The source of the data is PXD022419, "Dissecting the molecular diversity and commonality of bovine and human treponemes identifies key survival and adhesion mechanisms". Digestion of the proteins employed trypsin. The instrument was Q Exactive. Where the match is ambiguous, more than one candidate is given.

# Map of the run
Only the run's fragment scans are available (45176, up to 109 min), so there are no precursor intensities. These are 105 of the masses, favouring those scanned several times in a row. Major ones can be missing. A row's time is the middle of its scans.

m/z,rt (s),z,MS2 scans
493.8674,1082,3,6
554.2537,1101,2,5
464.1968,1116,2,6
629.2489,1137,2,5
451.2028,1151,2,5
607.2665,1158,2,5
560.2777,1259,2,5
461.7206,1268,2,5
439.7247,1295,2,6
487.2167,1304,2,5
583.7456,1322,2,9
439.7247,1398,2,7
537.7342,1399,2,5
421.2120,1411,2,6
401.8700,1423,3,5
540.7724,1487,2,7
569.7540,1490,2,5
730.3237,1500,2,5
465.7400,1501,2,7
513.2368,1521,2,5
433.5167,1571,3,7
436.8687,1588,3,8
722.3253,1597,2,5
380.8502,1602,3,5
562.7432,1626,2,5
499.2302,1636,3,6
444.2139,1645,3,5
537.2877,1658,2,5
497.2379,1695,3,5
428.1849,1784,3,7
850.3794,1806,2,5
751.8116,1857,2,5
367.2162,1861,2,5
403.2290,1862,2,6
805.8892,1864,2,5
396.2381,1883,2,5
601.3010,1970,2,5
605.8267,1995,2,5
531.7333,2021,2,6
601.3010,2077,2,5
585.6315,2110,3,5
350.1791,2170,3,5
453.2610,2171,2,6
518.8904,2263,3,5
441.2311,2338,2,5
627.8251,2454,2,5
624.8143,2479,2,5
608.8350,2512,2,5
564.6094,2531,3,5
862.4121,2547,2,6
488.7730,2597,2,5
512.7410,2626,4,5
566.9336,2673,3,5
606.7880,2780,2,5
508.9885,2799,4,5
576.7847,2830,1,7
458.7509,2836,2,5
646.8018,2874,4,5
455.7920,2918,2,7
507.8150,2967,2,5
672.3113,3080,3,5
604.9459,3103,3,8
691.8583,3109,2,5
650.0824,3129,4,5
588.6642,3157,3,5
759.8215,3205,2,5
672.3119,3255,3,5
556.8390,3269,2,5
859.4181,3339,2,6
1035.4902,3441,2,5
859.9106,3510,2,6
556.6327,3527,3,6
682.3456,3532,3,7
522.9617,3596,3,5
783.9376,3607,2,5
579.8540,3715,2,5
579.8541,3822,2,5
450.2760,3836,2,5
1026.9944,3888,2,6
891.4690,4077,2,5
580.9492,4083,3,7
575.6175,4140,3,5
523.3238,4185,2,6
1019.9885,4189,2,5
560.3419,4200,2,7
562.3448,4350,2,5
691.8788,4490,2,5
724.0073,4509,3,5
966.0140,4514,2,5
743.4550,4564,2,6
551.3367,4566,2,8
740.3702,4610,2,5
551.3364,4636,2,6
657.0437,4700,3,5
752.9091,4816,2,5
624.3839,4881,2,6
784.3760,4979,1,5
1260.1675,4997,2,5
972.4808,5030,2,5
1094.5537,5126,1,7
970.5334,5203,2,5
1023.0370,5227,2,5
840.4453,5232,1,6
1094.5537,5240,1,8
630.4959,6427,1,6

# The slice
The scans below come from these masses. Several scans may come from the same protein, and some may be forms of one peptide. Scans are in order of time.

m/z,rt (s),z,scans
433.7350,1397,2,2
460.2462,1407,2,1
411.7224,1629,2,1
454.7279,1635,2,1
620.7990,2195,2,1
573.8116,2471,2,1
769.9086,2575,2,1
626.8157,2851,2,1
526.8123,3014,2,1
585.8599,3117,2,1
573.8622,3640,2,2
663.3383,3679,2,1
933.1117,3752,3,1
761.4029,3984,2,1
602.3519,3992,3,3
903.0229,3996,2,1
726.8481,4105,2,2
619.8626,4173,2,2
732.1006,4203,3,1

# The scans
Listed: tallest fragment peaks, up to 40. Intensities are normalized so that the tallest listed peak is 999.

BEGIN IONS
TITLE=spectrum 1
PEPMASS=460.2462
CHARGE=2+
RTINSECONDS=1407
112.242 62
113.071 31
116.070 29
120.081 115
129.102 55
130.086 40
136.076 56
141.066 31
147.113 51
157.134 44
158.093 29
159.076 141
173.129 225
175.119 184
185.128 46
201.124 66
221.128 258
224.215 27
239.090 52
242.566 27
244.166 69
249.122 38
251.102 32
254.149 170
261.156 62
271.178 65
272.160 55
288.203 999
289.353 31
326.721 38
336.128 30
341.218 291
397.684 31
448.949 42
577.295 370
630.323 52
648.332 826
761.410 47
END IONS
Best candidate: ASIASSDIR (prob. 99%)
Protein: Uncharacterized protein (TPE_2287, S6A4T6, Treponema pedis)
Fragment matches: 288.20 y2; 648.33 y6; 577.30 y5; 173.13 internal SI-CO; 175.12 y1; 254.15 b3-H2O; 159.08 b2; 244.17 a3; 201.12 internal SI; 271.18 y2-NH3; 272.16 b3; 630.32 y6-H2O; 761.41 y7; 185.13 internal IA; 157.13 internal IA-CO; 141.07 b2-H2O; 158.09 y1-NH3

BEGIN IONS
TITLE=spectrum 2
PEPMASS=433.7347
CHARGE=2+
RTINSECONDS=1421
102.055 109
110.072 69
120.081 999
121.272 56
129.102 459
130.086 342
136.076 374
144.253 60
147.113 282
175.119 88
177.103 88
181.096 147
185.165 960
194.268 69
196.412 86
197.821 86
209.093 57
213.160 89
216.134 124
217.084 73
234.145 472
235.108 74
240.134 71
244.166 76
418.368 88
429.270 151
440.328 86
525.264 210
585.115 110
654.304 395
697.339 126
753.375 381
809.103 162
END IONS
Best candidate: IVESGFSK (prob. 99%)
Protein: Uncharacterized protein (TPE_2287, S6A4T6, Treponema pedis)
Fragment matches: 120.08 immonium F; 185.17 a2; 234.15 y2; 129.10 y1-H2O; 654.30 y6; 753.38 y7; 130.09 y1-NH3; 147.11 y1; 525.26 y5; 216.13 y2-H2O; 102.06 immonium E; 213.16 b2; 235.11 internal FS

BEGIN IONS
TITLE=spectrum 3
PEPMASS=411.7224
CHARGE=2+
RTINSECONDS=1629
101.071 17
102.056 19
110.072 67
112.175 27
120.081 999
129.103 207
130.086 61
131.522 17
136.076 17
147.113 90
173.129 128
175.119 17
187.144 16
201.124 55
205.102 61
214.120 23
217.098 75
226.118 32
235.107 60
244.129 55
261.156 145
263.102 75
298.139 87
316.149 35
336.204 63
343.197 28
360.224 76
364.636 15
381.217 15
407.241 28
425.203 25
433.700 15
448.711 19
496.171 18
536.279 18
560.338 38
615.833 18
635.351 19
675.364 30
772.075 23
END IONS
Best candidate: FDSIVNK (prob. 99%)
Protein: Uncharacterized protein (TPE_2287, S6A4T6, Treponema pedis)
Fragment matches: 120.08 immonium F; 129.10 y1-H2O; 261.16 y2; 173.13 internal SI-CO; 147.11 y1; 298.14 internal DSI-H2O; 360.22 y3; 263.10 b2; 130.09 y1-NH3; 235.11 a2; 244.13 y2-NH3; 201.12 internal SI; 560.34 y5; 316.15 internal DSI; 675.36 y6; 343.20 y3-NH3; 214.12 internal VN

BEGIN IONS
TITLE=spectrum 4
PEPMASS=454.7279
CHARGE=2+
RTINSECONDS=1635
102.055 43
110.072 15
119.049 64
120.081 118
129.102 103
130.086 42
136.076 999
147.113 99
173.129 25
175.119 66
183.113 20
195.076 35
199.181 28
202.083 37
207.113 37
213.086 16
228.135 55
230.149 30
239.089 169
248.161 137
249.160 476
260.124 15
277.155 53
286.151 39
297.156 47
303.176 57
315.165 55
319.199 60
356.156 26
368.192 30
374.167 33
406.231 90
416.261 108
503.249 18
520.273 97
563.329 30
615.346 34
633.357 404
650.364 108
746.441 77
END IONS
Best candidate: EESFIQR (prob. 90%)
Protein: Uncharacterized protein (TPE_2287, S6A4T6, Treponema pedis)
Fragment matches: 120.08 immonium F; 650.36 y5; 416.26 y3; 175.12 y1; 303.18 y2; 102.06 a1; 286.15 y2-NH3; 563.33 y4
Further peaks fit a co-eluting peptide: YILNSATK/2 at m/z 455.26, with 147.11 y1; 248.16 y2; 277.16 b2; 319.20 y3; 406.23 y4; 520.27 y5; 633.36 y6; 746.44 y7

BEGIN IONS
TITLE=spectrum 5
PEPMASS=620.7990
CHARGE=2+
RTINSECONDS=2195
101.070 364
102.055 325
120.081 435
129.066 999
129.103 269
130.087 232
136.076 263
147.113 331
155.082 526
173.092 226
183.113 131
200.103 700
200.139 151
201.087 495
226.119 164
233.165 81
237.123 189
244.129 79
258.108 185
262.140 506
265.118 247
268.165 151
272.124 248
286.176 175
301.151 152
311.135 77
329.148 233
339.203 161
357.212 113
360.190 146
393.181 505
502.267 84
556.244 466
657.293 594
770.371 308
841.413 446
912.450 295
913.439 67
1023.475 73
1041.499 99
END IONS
Best candidate: AGAEAAITYMDK (prob. 99%)
Protein: Na(+)-translocating NADH-quinone reductase subunit C (nqrC, S5ZZH2, Treponema pedis)
Fragment matches: 129.07 b2; 200.10 b3; 657.29 y5; 262.14 y2; 393.18 y3; 201.09 internal AE; 556.24 y4; 841.41 y7; 101.07 a2; 147.11 y1; 102.06 immonium E; 770.37 y6; 912.45 y8; 129.10 y1-H2O; 136.08 immonium Y; 272.12 internal AEA; 265.12 internal TY; 329.15 b4; 130.09 y1-NH3; 173.09 internal AE-CO; 237.12 internal TY-CO; 258.11 internal GAE; 286.18 internal AIT; 301.15 a4; 268.17 internal AIT-H2O; 357.21 internal AAIT; 1041.50 y9; 244.13 y2-H2O; 311.14 b4-H2O; 1023.48 y9-H2O

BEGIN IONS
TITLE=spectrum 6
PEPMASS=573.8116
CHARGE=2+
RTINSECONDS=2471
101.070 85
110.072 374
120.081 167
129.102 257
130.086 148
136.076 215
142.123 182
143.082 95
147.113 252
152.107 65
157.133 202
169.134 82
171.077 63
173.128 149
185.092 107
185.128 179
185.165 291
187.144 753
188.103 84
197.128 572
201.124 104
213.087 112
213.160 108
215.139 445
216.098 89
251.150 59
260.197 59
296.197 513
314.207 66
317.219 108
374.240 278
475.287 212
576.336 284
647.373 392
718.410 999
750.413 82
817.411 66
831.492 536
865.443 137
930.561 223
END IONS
Best candidate: AIPDYVNNLK (prob. 99%)
Protein: Uncharacterized protein (TPE_2287, S6A4T6, Treponema pedis)
Fragment matches: 374.24 y3; 129.10 y1-H2O; 147.11 y1; 136.08 immonium Y; 157.13 a2; 185.13 b2; 130.09 y1-NH3; 865.44 y7; 750.41 y6; 260.20 y2
Further peaks fit a co-eluting peptide: LTVIAATTGGLK/2 at m/z 572.85, with 215.14 b2; 314.21 b3; 317.22 y3; 475.29 y5; 576.34 y6; 647.37 y7; 718.41 y8; 831.49 y9; 930.56 y10

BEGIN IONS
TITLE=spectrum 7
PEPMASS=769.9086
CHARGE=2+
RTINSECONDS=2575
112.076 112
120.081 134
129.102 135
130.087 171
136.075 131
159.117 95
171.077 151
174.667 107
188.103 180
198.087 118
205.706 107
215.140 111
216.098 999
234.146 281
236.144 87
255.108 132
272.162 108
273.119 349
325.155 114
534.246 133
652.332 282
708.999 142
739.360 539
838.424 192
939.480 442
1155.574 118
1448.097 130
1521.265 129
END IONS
Best candidate: NTGLTLTVSGPTYSK (prob. 99%)
Protein: Na(+)-translocating NADH-quinone reductase subunit C (nqrC, S5ZZH2, Treponema pedis)
Fragment matches: 216.10 b2; 739.36 y7; 939.48 y9; 273.12 b3; 652.33 y6; 234.15 y2; 838.42 y8; 188.10 a2; 130.09 y1-NH3; 129.10 y1-H2O; 255.11 b3-H2O; 136.08 immonium Y; 198.09 b2-H2O; 215.14 internal LT; 272.16 internal TGL

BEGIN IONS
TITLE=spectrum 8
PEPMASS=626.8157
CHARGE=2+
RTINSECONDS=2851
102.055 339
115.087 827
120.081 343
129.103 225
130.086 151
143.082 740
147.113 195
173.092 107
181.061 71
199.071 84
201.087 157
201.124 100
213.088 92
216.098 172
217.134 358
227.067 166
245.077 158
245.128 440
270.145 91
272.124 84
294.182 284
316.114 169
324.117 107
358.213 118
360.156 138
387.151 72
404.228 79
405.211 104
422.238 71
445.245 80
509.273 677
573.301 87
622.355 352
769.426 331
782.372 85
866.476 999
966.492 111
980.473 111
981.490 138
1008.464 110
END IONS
Best candidate: AAEDPFISQFK (prob. 99%)
Protein: Na(+)-translocating NADH-quinone reductase subunit C (nqrC, S5ZZH2, Treponema pedis)
Fragment matches: 866.48 y7; 115.09 a2; 143.08 b2; 509.27 y4; 245.13 internal PF; 217.13 internal PF-CO; 622.36 y5; 120.08 immonium F; 102.06 immonium E; 769.43 y6; 294.18 y2; 129.10 y1-H2O; 147.11 y1; 216.10 internal SQ; 316.11 internal AED; 227.07 internal ED-H2O; 245.08 internal ED; 201.09 internal AE; 130.09 y1-NH3; 360.16 internal DPF; 358.21 internal PFI; 173.09 internal AE-CO; 405.21 y3-NH3; 201.12 internal IS; 213.09 internal DP; 573.30 internal PFISQ; 272.12 b3; 445.25 internal PFIS; 404.23 y3-H2O; 387.15 b4; 422.24 y3

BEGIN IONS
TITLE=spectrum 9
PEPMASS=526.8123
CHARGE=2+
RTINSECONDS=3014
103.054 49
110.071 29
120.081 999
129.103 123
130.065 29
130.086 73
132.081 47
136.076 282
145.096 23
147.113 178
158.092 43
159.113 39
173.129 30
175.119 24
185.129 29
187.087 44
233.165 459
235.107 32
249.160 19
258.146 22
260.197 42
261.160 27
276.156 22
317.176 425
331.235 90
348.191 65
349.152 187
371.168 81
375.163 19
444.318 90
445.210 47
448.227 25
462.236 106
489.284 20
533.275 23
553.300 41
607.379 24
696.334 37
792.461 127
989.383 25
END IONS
Best candidate: FINAYLALK (prob. 99%)
Protein: Na(+)-translocating NADH-quinone reductase subunit C (nqrC, S5ZZH2, Treponema pedis)
Fragment matches: 120.08 immonium F; 233.17 a2; 136.08 immonium Y; 349.15 internal NAY; 147.11 y1; 792.46 y7; 129.10 y1-H2O; 462.24 internal INAY; 331.24 y3; 444.32 y4; 130.09 y1-NH3; 348.19 internal AYL; 260.20 y2; 235.11 internal AY; 185.13 internal LA; 261.16 b2; 607.38 y5

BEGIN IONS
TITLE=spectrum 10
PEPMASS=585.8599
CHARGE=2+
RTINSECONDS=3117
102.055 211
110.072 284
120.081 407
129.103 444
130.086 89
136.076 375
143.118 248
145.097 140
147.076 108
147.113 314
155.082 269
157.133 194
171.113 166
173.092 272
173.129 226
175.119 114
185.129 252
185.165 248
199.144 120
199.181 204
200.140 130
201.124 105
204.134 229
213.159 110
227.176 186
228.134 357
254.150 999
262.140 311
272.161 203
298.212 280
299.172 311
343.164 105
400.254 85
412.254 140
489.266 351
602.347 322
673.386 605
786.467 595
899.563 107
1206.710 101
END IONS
Best candidate: ATVLIAINLDK (prob. 99%)
Protein: Na(+)-translocating NADH-quinone reductase subunit C (nqrC, S5ZZH2, Treponema pedis)
Fragment matches: 254.15 b3-H2O; 673.39 y6; 786.47 y7; 129.10 y1-H2O; 228.13 internal IN; 489.27 y4; 602.35 y5; 147.11 y1; 299.17 internal AIN; 262.14 y2; 298.21 internal LIA; 173.09 b2; 155.08 b2-H2O; 185.13 internal IA; 185.17 internal VL-CO; 173.13 internal TV-CO; 199.18 internal LI-CO; 272.16 b3; 157.13 internal IA-CO; 227.18 internal LI; 145.10 a2; 412.25 internal IAIN; 200.14 internal IN-CO; 213.16 internal VL; 899.56 y8; 343.16 internal NLD; 201.12 internal TV; 130.09 y1-NH3

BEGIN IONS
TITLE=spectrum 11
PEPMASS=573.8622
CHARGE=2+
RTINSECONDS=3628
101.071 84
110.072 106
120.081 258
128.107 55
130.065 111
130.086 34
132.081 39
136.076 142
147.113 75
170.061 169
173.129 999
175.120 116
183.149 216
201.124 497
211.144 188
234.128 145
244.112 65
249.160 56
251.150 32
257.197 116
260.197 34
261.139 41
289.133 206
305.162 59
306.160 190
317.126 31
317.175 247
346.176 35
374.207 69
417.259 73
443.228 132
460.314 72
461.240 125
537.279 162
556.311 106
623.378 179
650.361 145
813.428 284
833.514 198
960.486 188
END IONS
Best candidate: TVLPIYSILK (prob. 99%)
Protein: Uncharacterized protein (TPE_2287, S6A4T6, Treponema pedis)
Fragment matches: 173.13 a2; 201.12 b2; 833.51 y7; 623.38 y5; 136.08 immonium Y; 461.24 internal PIYS; 147.11 y1; 417.26 y7^2; 460.31 y4; 374.21 internal PIY; 260.20 y2; 130.09 y1-NH3

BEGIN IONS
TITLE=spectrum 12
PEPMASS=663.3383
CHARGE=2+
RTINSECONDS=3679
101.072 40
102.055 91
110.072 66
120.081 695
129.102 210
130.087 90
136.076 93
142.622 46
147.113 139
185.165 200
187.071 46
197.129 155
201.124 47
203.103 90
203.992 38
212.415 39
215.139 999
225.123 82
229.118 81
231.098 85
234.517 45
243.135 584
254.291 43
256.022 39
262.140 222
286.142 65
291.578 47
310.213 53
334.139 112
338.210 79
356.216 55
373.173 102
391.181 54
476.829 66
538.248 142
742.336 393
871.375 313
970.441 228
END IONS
Best candidate: ELIVEGFFEDK (prob. 99%)
Protein: Uncharacterized protein (TPE_2287, S6A4T6, Treponema pedis)
Fragment matches: 215.14 a2; 120.08 immonium F; 243.14 b2; 742.34 y6; 871.38 y7; 970.44 y8; 262.14 y2; 129.10 y1-H2O; 538.25 y4; 147.11 y1; 334.14 internal EGF; 373.17 y3-H2O; 102.06 a1; 130.09 y1-NH3; 225.12 b2-H2O; 229.12 internal VE; 338.21 b3-H2O; 356.22 b3; 391.18 y3; 201.12 internal VE-CO; 187.07 internal EG

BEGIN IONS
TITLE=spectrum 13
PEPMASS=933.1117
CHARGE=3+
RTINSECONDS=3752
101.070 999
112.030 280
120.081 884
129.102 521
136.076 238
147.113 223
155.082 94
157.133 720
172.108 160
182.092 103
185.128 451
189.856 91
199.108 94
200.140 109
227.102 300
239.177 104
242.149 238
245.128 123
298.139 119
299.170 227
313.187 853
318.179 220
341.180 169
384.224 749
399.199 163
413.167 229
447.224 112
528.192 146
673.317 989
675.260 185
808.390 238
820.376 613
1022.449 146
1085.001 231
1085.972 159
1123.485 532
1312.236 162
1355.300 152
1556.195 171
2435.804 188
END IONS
Best candidate: ALQAVFPEADDFKEITSDFPEENGK (prob. 90%)
Protein: Na(+)-translocating NADH-quinone reductase subunit C (nqrC, S5ZZH2, Treponema pedis)
Fragment matches: 101.07 immonium Q; 673.32 y6; 120.08 immonium F; 313.19 b3; 384.22 b4; 157.13 a2; 820.38 y7; 1123.49 y10; 129.10 y1-H2O; 185.13 b2; 227.10 internal PE; 242.15 internal LQ; 413.17 internal PEAD; 299.17 internal QAV; 147.11 y1; 318.18 y3; 675.26 internal PEADDF; 528.19 internal PEADD; 1022.45 y9; 245.13 internal FP; 298.14 internal PEA; 447.22 y4; 199.11 internal PE-CO

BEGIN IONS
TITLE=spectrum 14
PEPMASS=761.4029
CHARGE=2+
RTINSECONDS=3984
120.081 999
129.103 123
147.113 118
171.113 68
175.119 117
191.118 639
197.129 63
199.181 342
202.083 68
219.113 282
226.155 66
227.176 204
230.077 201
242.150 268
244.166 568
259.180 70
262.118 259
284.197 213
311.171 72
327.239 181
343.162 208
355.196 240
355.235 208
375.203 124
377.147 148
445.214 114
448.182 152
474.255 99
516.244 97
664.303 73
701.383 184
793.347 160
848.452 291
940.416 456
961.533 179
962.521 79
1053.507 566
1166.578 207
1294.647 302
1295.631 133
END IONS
Best candidate: AFNDLLFNLTEPK (prob. 99%)
Protein: Uncharacterized protein (TPE_2287, S6A4T6, Treponema pedis)
Fragment matches: 120.08 immonium F; 191.12 a2; 244.17 y2; 848.45 y7; 219.11 b2; 262.12 internal FN; 355.20 y3-H2O; 343.16 internal NDL; 230.08 internal ND; 701.38 y6; 961.53 y8; 448.18 b4; 377.15 internal FND; 375.20 internal LFN; 129.10 y1-H2O; 147.11 y1; 474.26 y4; 202.08 internal ND-CO; 226.16 y2-H2O
Further peaks fit a co-eluting peptide: ILGAILFEQTMER/2 at m/z 760.91, with 175.12 y1; 227.18 b2; 284.20 b3; 355.24 b4; 664.30 y5; 793.35 y6; 940.42 y7; 1053.51 y8; 1294.65 y11

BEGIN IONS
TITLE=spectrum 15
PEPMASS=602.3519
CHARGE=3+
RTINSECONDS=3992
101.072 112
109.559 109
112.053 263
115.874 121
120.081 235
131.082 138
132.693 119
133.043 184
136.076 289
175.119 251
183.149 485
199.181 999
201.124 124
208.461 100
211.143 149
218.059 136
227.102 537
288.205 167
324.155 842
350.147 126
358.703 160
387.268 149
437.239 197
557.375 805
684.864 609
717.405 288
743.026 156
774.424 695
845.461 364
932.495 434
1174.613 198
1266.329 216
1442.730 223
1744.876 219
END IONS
Best candidate: LIPLPPEISAGC[Carbamidomethyl]GLVLR (prob. 99%)
Protein: Putative Se/S carrier protein-like domain-containing protein (TPE_1193, S5ZZI4, Treponema pedis)
Fragment matches: 199.18 a2; 324.16 internal PPE; 557.38 y5; 774.42 y7; 684.86 y13^2; 227.10 internal PE; 183.15 internal IP-CO; 932.50 y9; 845.46 y8; 717.41 y6; 175.12 y1; 1174.61 y11; 437.24 internal LPPE; 133.04 immonium C(cam); 288.21 y2; 387.27 y3; 211.14 internal IP; 218.06 internal GC[Carbamidomethyl]; 201.12 internal IS

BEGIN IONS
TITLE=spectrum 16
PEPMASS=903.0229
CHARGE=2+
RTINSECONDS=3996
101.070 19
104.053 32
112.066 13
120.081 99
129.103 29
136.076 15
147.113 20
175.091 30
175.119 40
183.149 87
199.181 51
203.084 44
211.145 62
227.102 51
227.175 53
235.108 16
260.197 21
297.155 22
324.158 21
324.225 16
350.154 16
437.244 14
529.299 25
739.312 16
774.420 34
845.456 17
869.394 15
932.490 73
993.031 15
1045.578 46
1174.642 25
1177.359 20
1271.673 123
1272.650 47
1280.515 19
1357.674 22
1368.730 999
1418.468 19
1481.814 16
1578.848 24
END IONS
Same neutral mass as scan 15, at another charge and at about the same time. The peaks in common include scan 15's y1, y7, y8 and y9.
Best candidate: LIPLPPEISAGC[Carbamidomethyl]GLVLR (prob. 99%)
Protein: Putative Se/S carrier protein-like domain-containing protein (TPE_1193, S5ZZI4, Treponema pedis)
Fragment matches: 1368.73 y13; 1271.67 y12; 183.15 internal IP-CO; 932.49 y9; 211.15 internal IP; 227.18 b2; 199.18 a2; 227.10 internal PE; 1045.58 y10; 175.12 y1; 774.42 y7; 1174.64 y11; 1578.85 y15; 845.46 y8; 324.23 b3; 1481.81 y14

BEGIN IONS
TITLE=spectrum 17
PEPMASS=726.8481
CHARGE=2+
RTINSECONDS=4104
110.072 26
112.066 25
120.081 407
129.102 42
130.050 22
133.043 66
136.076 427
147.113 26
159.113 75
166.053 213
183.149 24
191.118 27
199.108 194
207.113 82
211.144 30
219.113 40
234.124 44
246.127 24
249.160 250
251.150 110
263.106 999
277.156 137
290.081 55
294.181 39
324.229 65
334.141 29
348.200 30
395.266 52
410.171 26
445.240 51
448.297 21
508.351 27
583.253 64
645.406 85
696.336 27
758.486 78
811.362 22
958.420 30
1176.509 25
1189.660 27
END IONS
Best candidate: LYAFFDLC[Carbamidomethyl]EFK (prob. 99%)
Protein: Uncharacterized protein (TPE_2287, S6A4T6, Treponema pedis)
Fragment matches: 136.08 immonium Y; 120.08 immonium F; 249.16 a2; 277.16 b2; 133.04 immonium C(cam); 583.25 y4; 129.10 y1-H2O; 294.18 y2; 696.34 y5; 410.17 internal FFD; 147.11 y1; 811.36 y6

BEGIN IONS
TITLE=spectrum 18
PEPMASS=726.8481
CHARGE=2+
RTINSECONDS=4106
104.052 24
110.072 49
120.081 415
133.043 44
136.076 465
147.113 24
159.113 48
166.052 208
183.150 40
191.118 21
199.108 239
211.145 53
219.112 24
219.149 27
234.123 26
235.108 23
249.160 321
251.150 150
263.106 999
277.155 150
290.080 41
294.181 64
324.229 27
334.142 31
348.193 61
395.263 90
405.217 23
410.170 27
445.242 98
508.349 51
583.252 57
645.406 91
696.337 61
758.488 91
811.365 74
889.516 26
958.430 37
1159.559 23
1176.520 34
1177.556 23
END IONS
The same precursor as scan 17 and at about the same time. Shared peaks include scan 17's b2, y1, y2, y4, y5 and y6.
Best candidate: LYAFFDLC[Carbamidomethyl]EFK (prob. 99%)
Protein: Uncharacterized protein (TPE_2287, S6A4T6, Treponema pedis)
Fragment matches: 136.08 immonium Y; 120.08 immonium F; 249.16 a2; 277.16 b2; 811.37 y6; 294.18 y2; 348.19 b3; 696.34 y5; 583.25 y4; 133.04 immonium C(cam); 290.08 internal C[Carbamidomethyl]E; 958.43 y7; 1176.52 y9; 410.17 internal FFD; 147.11 y1; 219.11 internal AF; 235.11 internal YA; 405.22 y3-H2O; 191.12 internal AF-CO

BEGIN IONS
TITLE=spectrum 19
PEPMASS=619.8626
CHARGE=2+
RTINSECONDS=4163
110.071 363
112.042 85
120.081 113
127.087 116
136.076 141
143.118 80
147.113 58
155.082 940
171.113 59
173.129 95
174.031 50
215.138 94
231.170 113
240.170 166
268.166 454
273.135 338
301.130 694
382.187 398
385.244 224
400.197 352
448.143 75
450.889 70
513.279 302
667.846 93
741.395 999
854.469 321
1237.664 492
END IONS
Best candidate: HYVILDIPGLV (prob. 99%)
Protein: Uncharacterized protein (TPE_2287, S6A4T6, Treponema pedis)
Fragment matches: 741.40 b6; 155.08 internal PG; 301.13 b2; 268.17 internal IPG; 382.19 b3-H2O; 110.07 immonium H; 400.20 b3; 273.14 a2; 854.47 b7; 513.28 b4; 385.24 y4; 136.08 immonium Y; 127.09 internal PG-CO; 231.17 y2; 143.12 internal GL-CO; 171.11 internal GL

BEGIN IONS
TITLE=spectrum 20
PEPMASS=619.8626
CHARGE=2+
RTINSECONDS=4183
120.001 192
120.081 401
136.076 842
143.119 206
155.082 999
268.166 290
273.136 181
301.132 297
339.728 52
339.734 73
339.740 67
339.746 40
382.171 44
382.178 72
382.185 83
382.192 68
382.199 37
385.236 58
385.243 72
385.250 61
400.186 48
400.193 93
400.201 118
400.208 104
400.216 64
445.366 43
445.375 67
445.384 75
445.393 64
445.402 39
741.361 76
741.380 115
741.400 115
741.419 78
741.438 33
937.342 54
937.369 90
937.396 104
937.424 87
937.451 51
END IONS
Same precursor as scan 19 and at about the same time. The peaks in common include scan 19's b2, b3, b6 and y4.
Best candidate: HYVILDIPGLV (prob. 90%)
Protein: Uncharacterized protein (TPE_2287, S6A4T6, Treponema pedis)
Fragment matches: 136.08 immonium Y; 301.13 b2; 268.17 internal IPG; 273.14 a2; 400.20 b3; 741.40 b6; 382.19 b3-H2O; 385.24 y4

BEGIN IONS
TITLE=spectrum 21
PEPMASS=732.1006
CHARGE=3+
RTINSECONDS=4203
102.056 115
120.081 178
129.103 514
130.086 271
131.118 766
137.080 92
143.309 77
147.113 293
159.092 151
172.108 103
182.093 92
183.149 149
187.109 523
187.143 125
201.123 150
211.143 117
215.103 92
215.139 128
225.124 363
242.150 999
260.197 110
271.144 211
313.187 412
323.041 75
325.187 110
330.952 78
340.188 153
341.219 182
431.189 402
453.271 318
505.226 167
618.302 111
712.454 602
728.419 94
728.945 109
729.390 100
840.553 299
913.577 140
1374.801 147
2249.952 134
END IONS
Best candidate: IQAVTNLSLDWIKPLEIIK (prob. 90%)
Protein: Uncharacterized protein (TPE_2287, S6A4T6, Treponema pedis)
Fragment matches: 242.15 b2; 712.45 y6; 129.10 y1-H2O; 313.19 b3; 225.12 b2-NH3; 453.27 internal PLEI; 840.55 y7; 147.11 y1; 130.09 y1-NH3; 340.19 internal PLE; 159.09 immonium W; 187.14 y3^2; 102.06 immonium E; 260.20 y2

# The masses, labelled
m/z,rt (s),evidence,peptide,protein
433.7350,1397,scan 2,IVESGFSK,Uncharacterized protein (S6A4T6)
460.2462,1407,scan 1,ASIASSDIR,Uncharacterized protein (S6A4T6)
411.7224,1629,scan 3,FDSIVNK,Uncharacterized protein (S6A4T6)
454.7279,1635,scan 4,EESFIQR,Uncharacterized protein (S6A4T6)
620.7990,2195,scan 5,AGAEAAITYMDK,nqrC
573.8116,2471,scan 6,AIPDYVNNLK,Uncharacterized protein (S6A4T6)
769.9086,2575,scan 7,NTGLTLTVSGPTYSK,nqrC
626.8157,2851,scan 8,AAEDPFISQFK,nqrC
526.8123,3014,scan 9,FINAYLALK,nqrC
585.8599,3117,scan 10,ATVLIAINLDK,nqrC
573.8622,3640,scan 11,TVLPIYSILK,Uncharacterized protein (S6A4T6)
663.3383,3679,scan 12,ELIVEGFFEDK,Uncharacterized protein (S6A4T6)
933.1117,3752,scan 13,ALQAVFPEADDFKEITSDFPEENGK,nqrC
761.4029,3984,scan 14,AFNDLLFNLTEPK,Uncharacterized protein (S6A4T6)
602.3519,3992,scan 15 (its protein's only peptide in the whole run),LIPLPPEISAGC[Carbamidomethyl]GLVLR,Putative Se/S carrier protein-like domain-containing protein (S5ZZI4) (rests on one peptide)
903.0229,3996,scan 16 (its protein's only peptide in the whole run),LIPLPPEISAGC[Carbamidomethyl]GLVLR,Putative Se/S carrier protein-like domain-containing protein (S5ZZI4) (rests on one peptide)
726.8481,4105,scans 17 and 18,LYAFFDLC[Carbamidomethyl]EFK,Uncharacterized protein (S6A4T6)
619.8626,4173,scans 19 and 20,HYVILDIPGLV,Uncharacterized protein (S6A4T6)
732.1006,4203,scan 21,IQAVTNLSLDWIKPLEIIK,Uncharacterized protein (S6A4T6)

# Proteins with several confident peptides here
- Scans 1, 2, 3, 4, 6, 11, 12, 14, 17, 18, 19, 20 and 21: 11 peptides of Uncharacterized protein (TPE_2287, S6A4T6, Treponema pedis). These scans cover residues 67-85, 94-101, 137-149, 153-170, 243-249, 347-365, 382-392, 486-495 and 526-536 of its 536 residues.
- Scans 5, 7, 8, 9, 10 and 13: 6 peptides of Na(+)-translocating NADH-quinone reductase subunit C (nqrC, S5ZZH2, Treponema pedis). These scans cover residues 44-68, 71-79, 83-108, 128-138 and 171-182 of its 191 residues.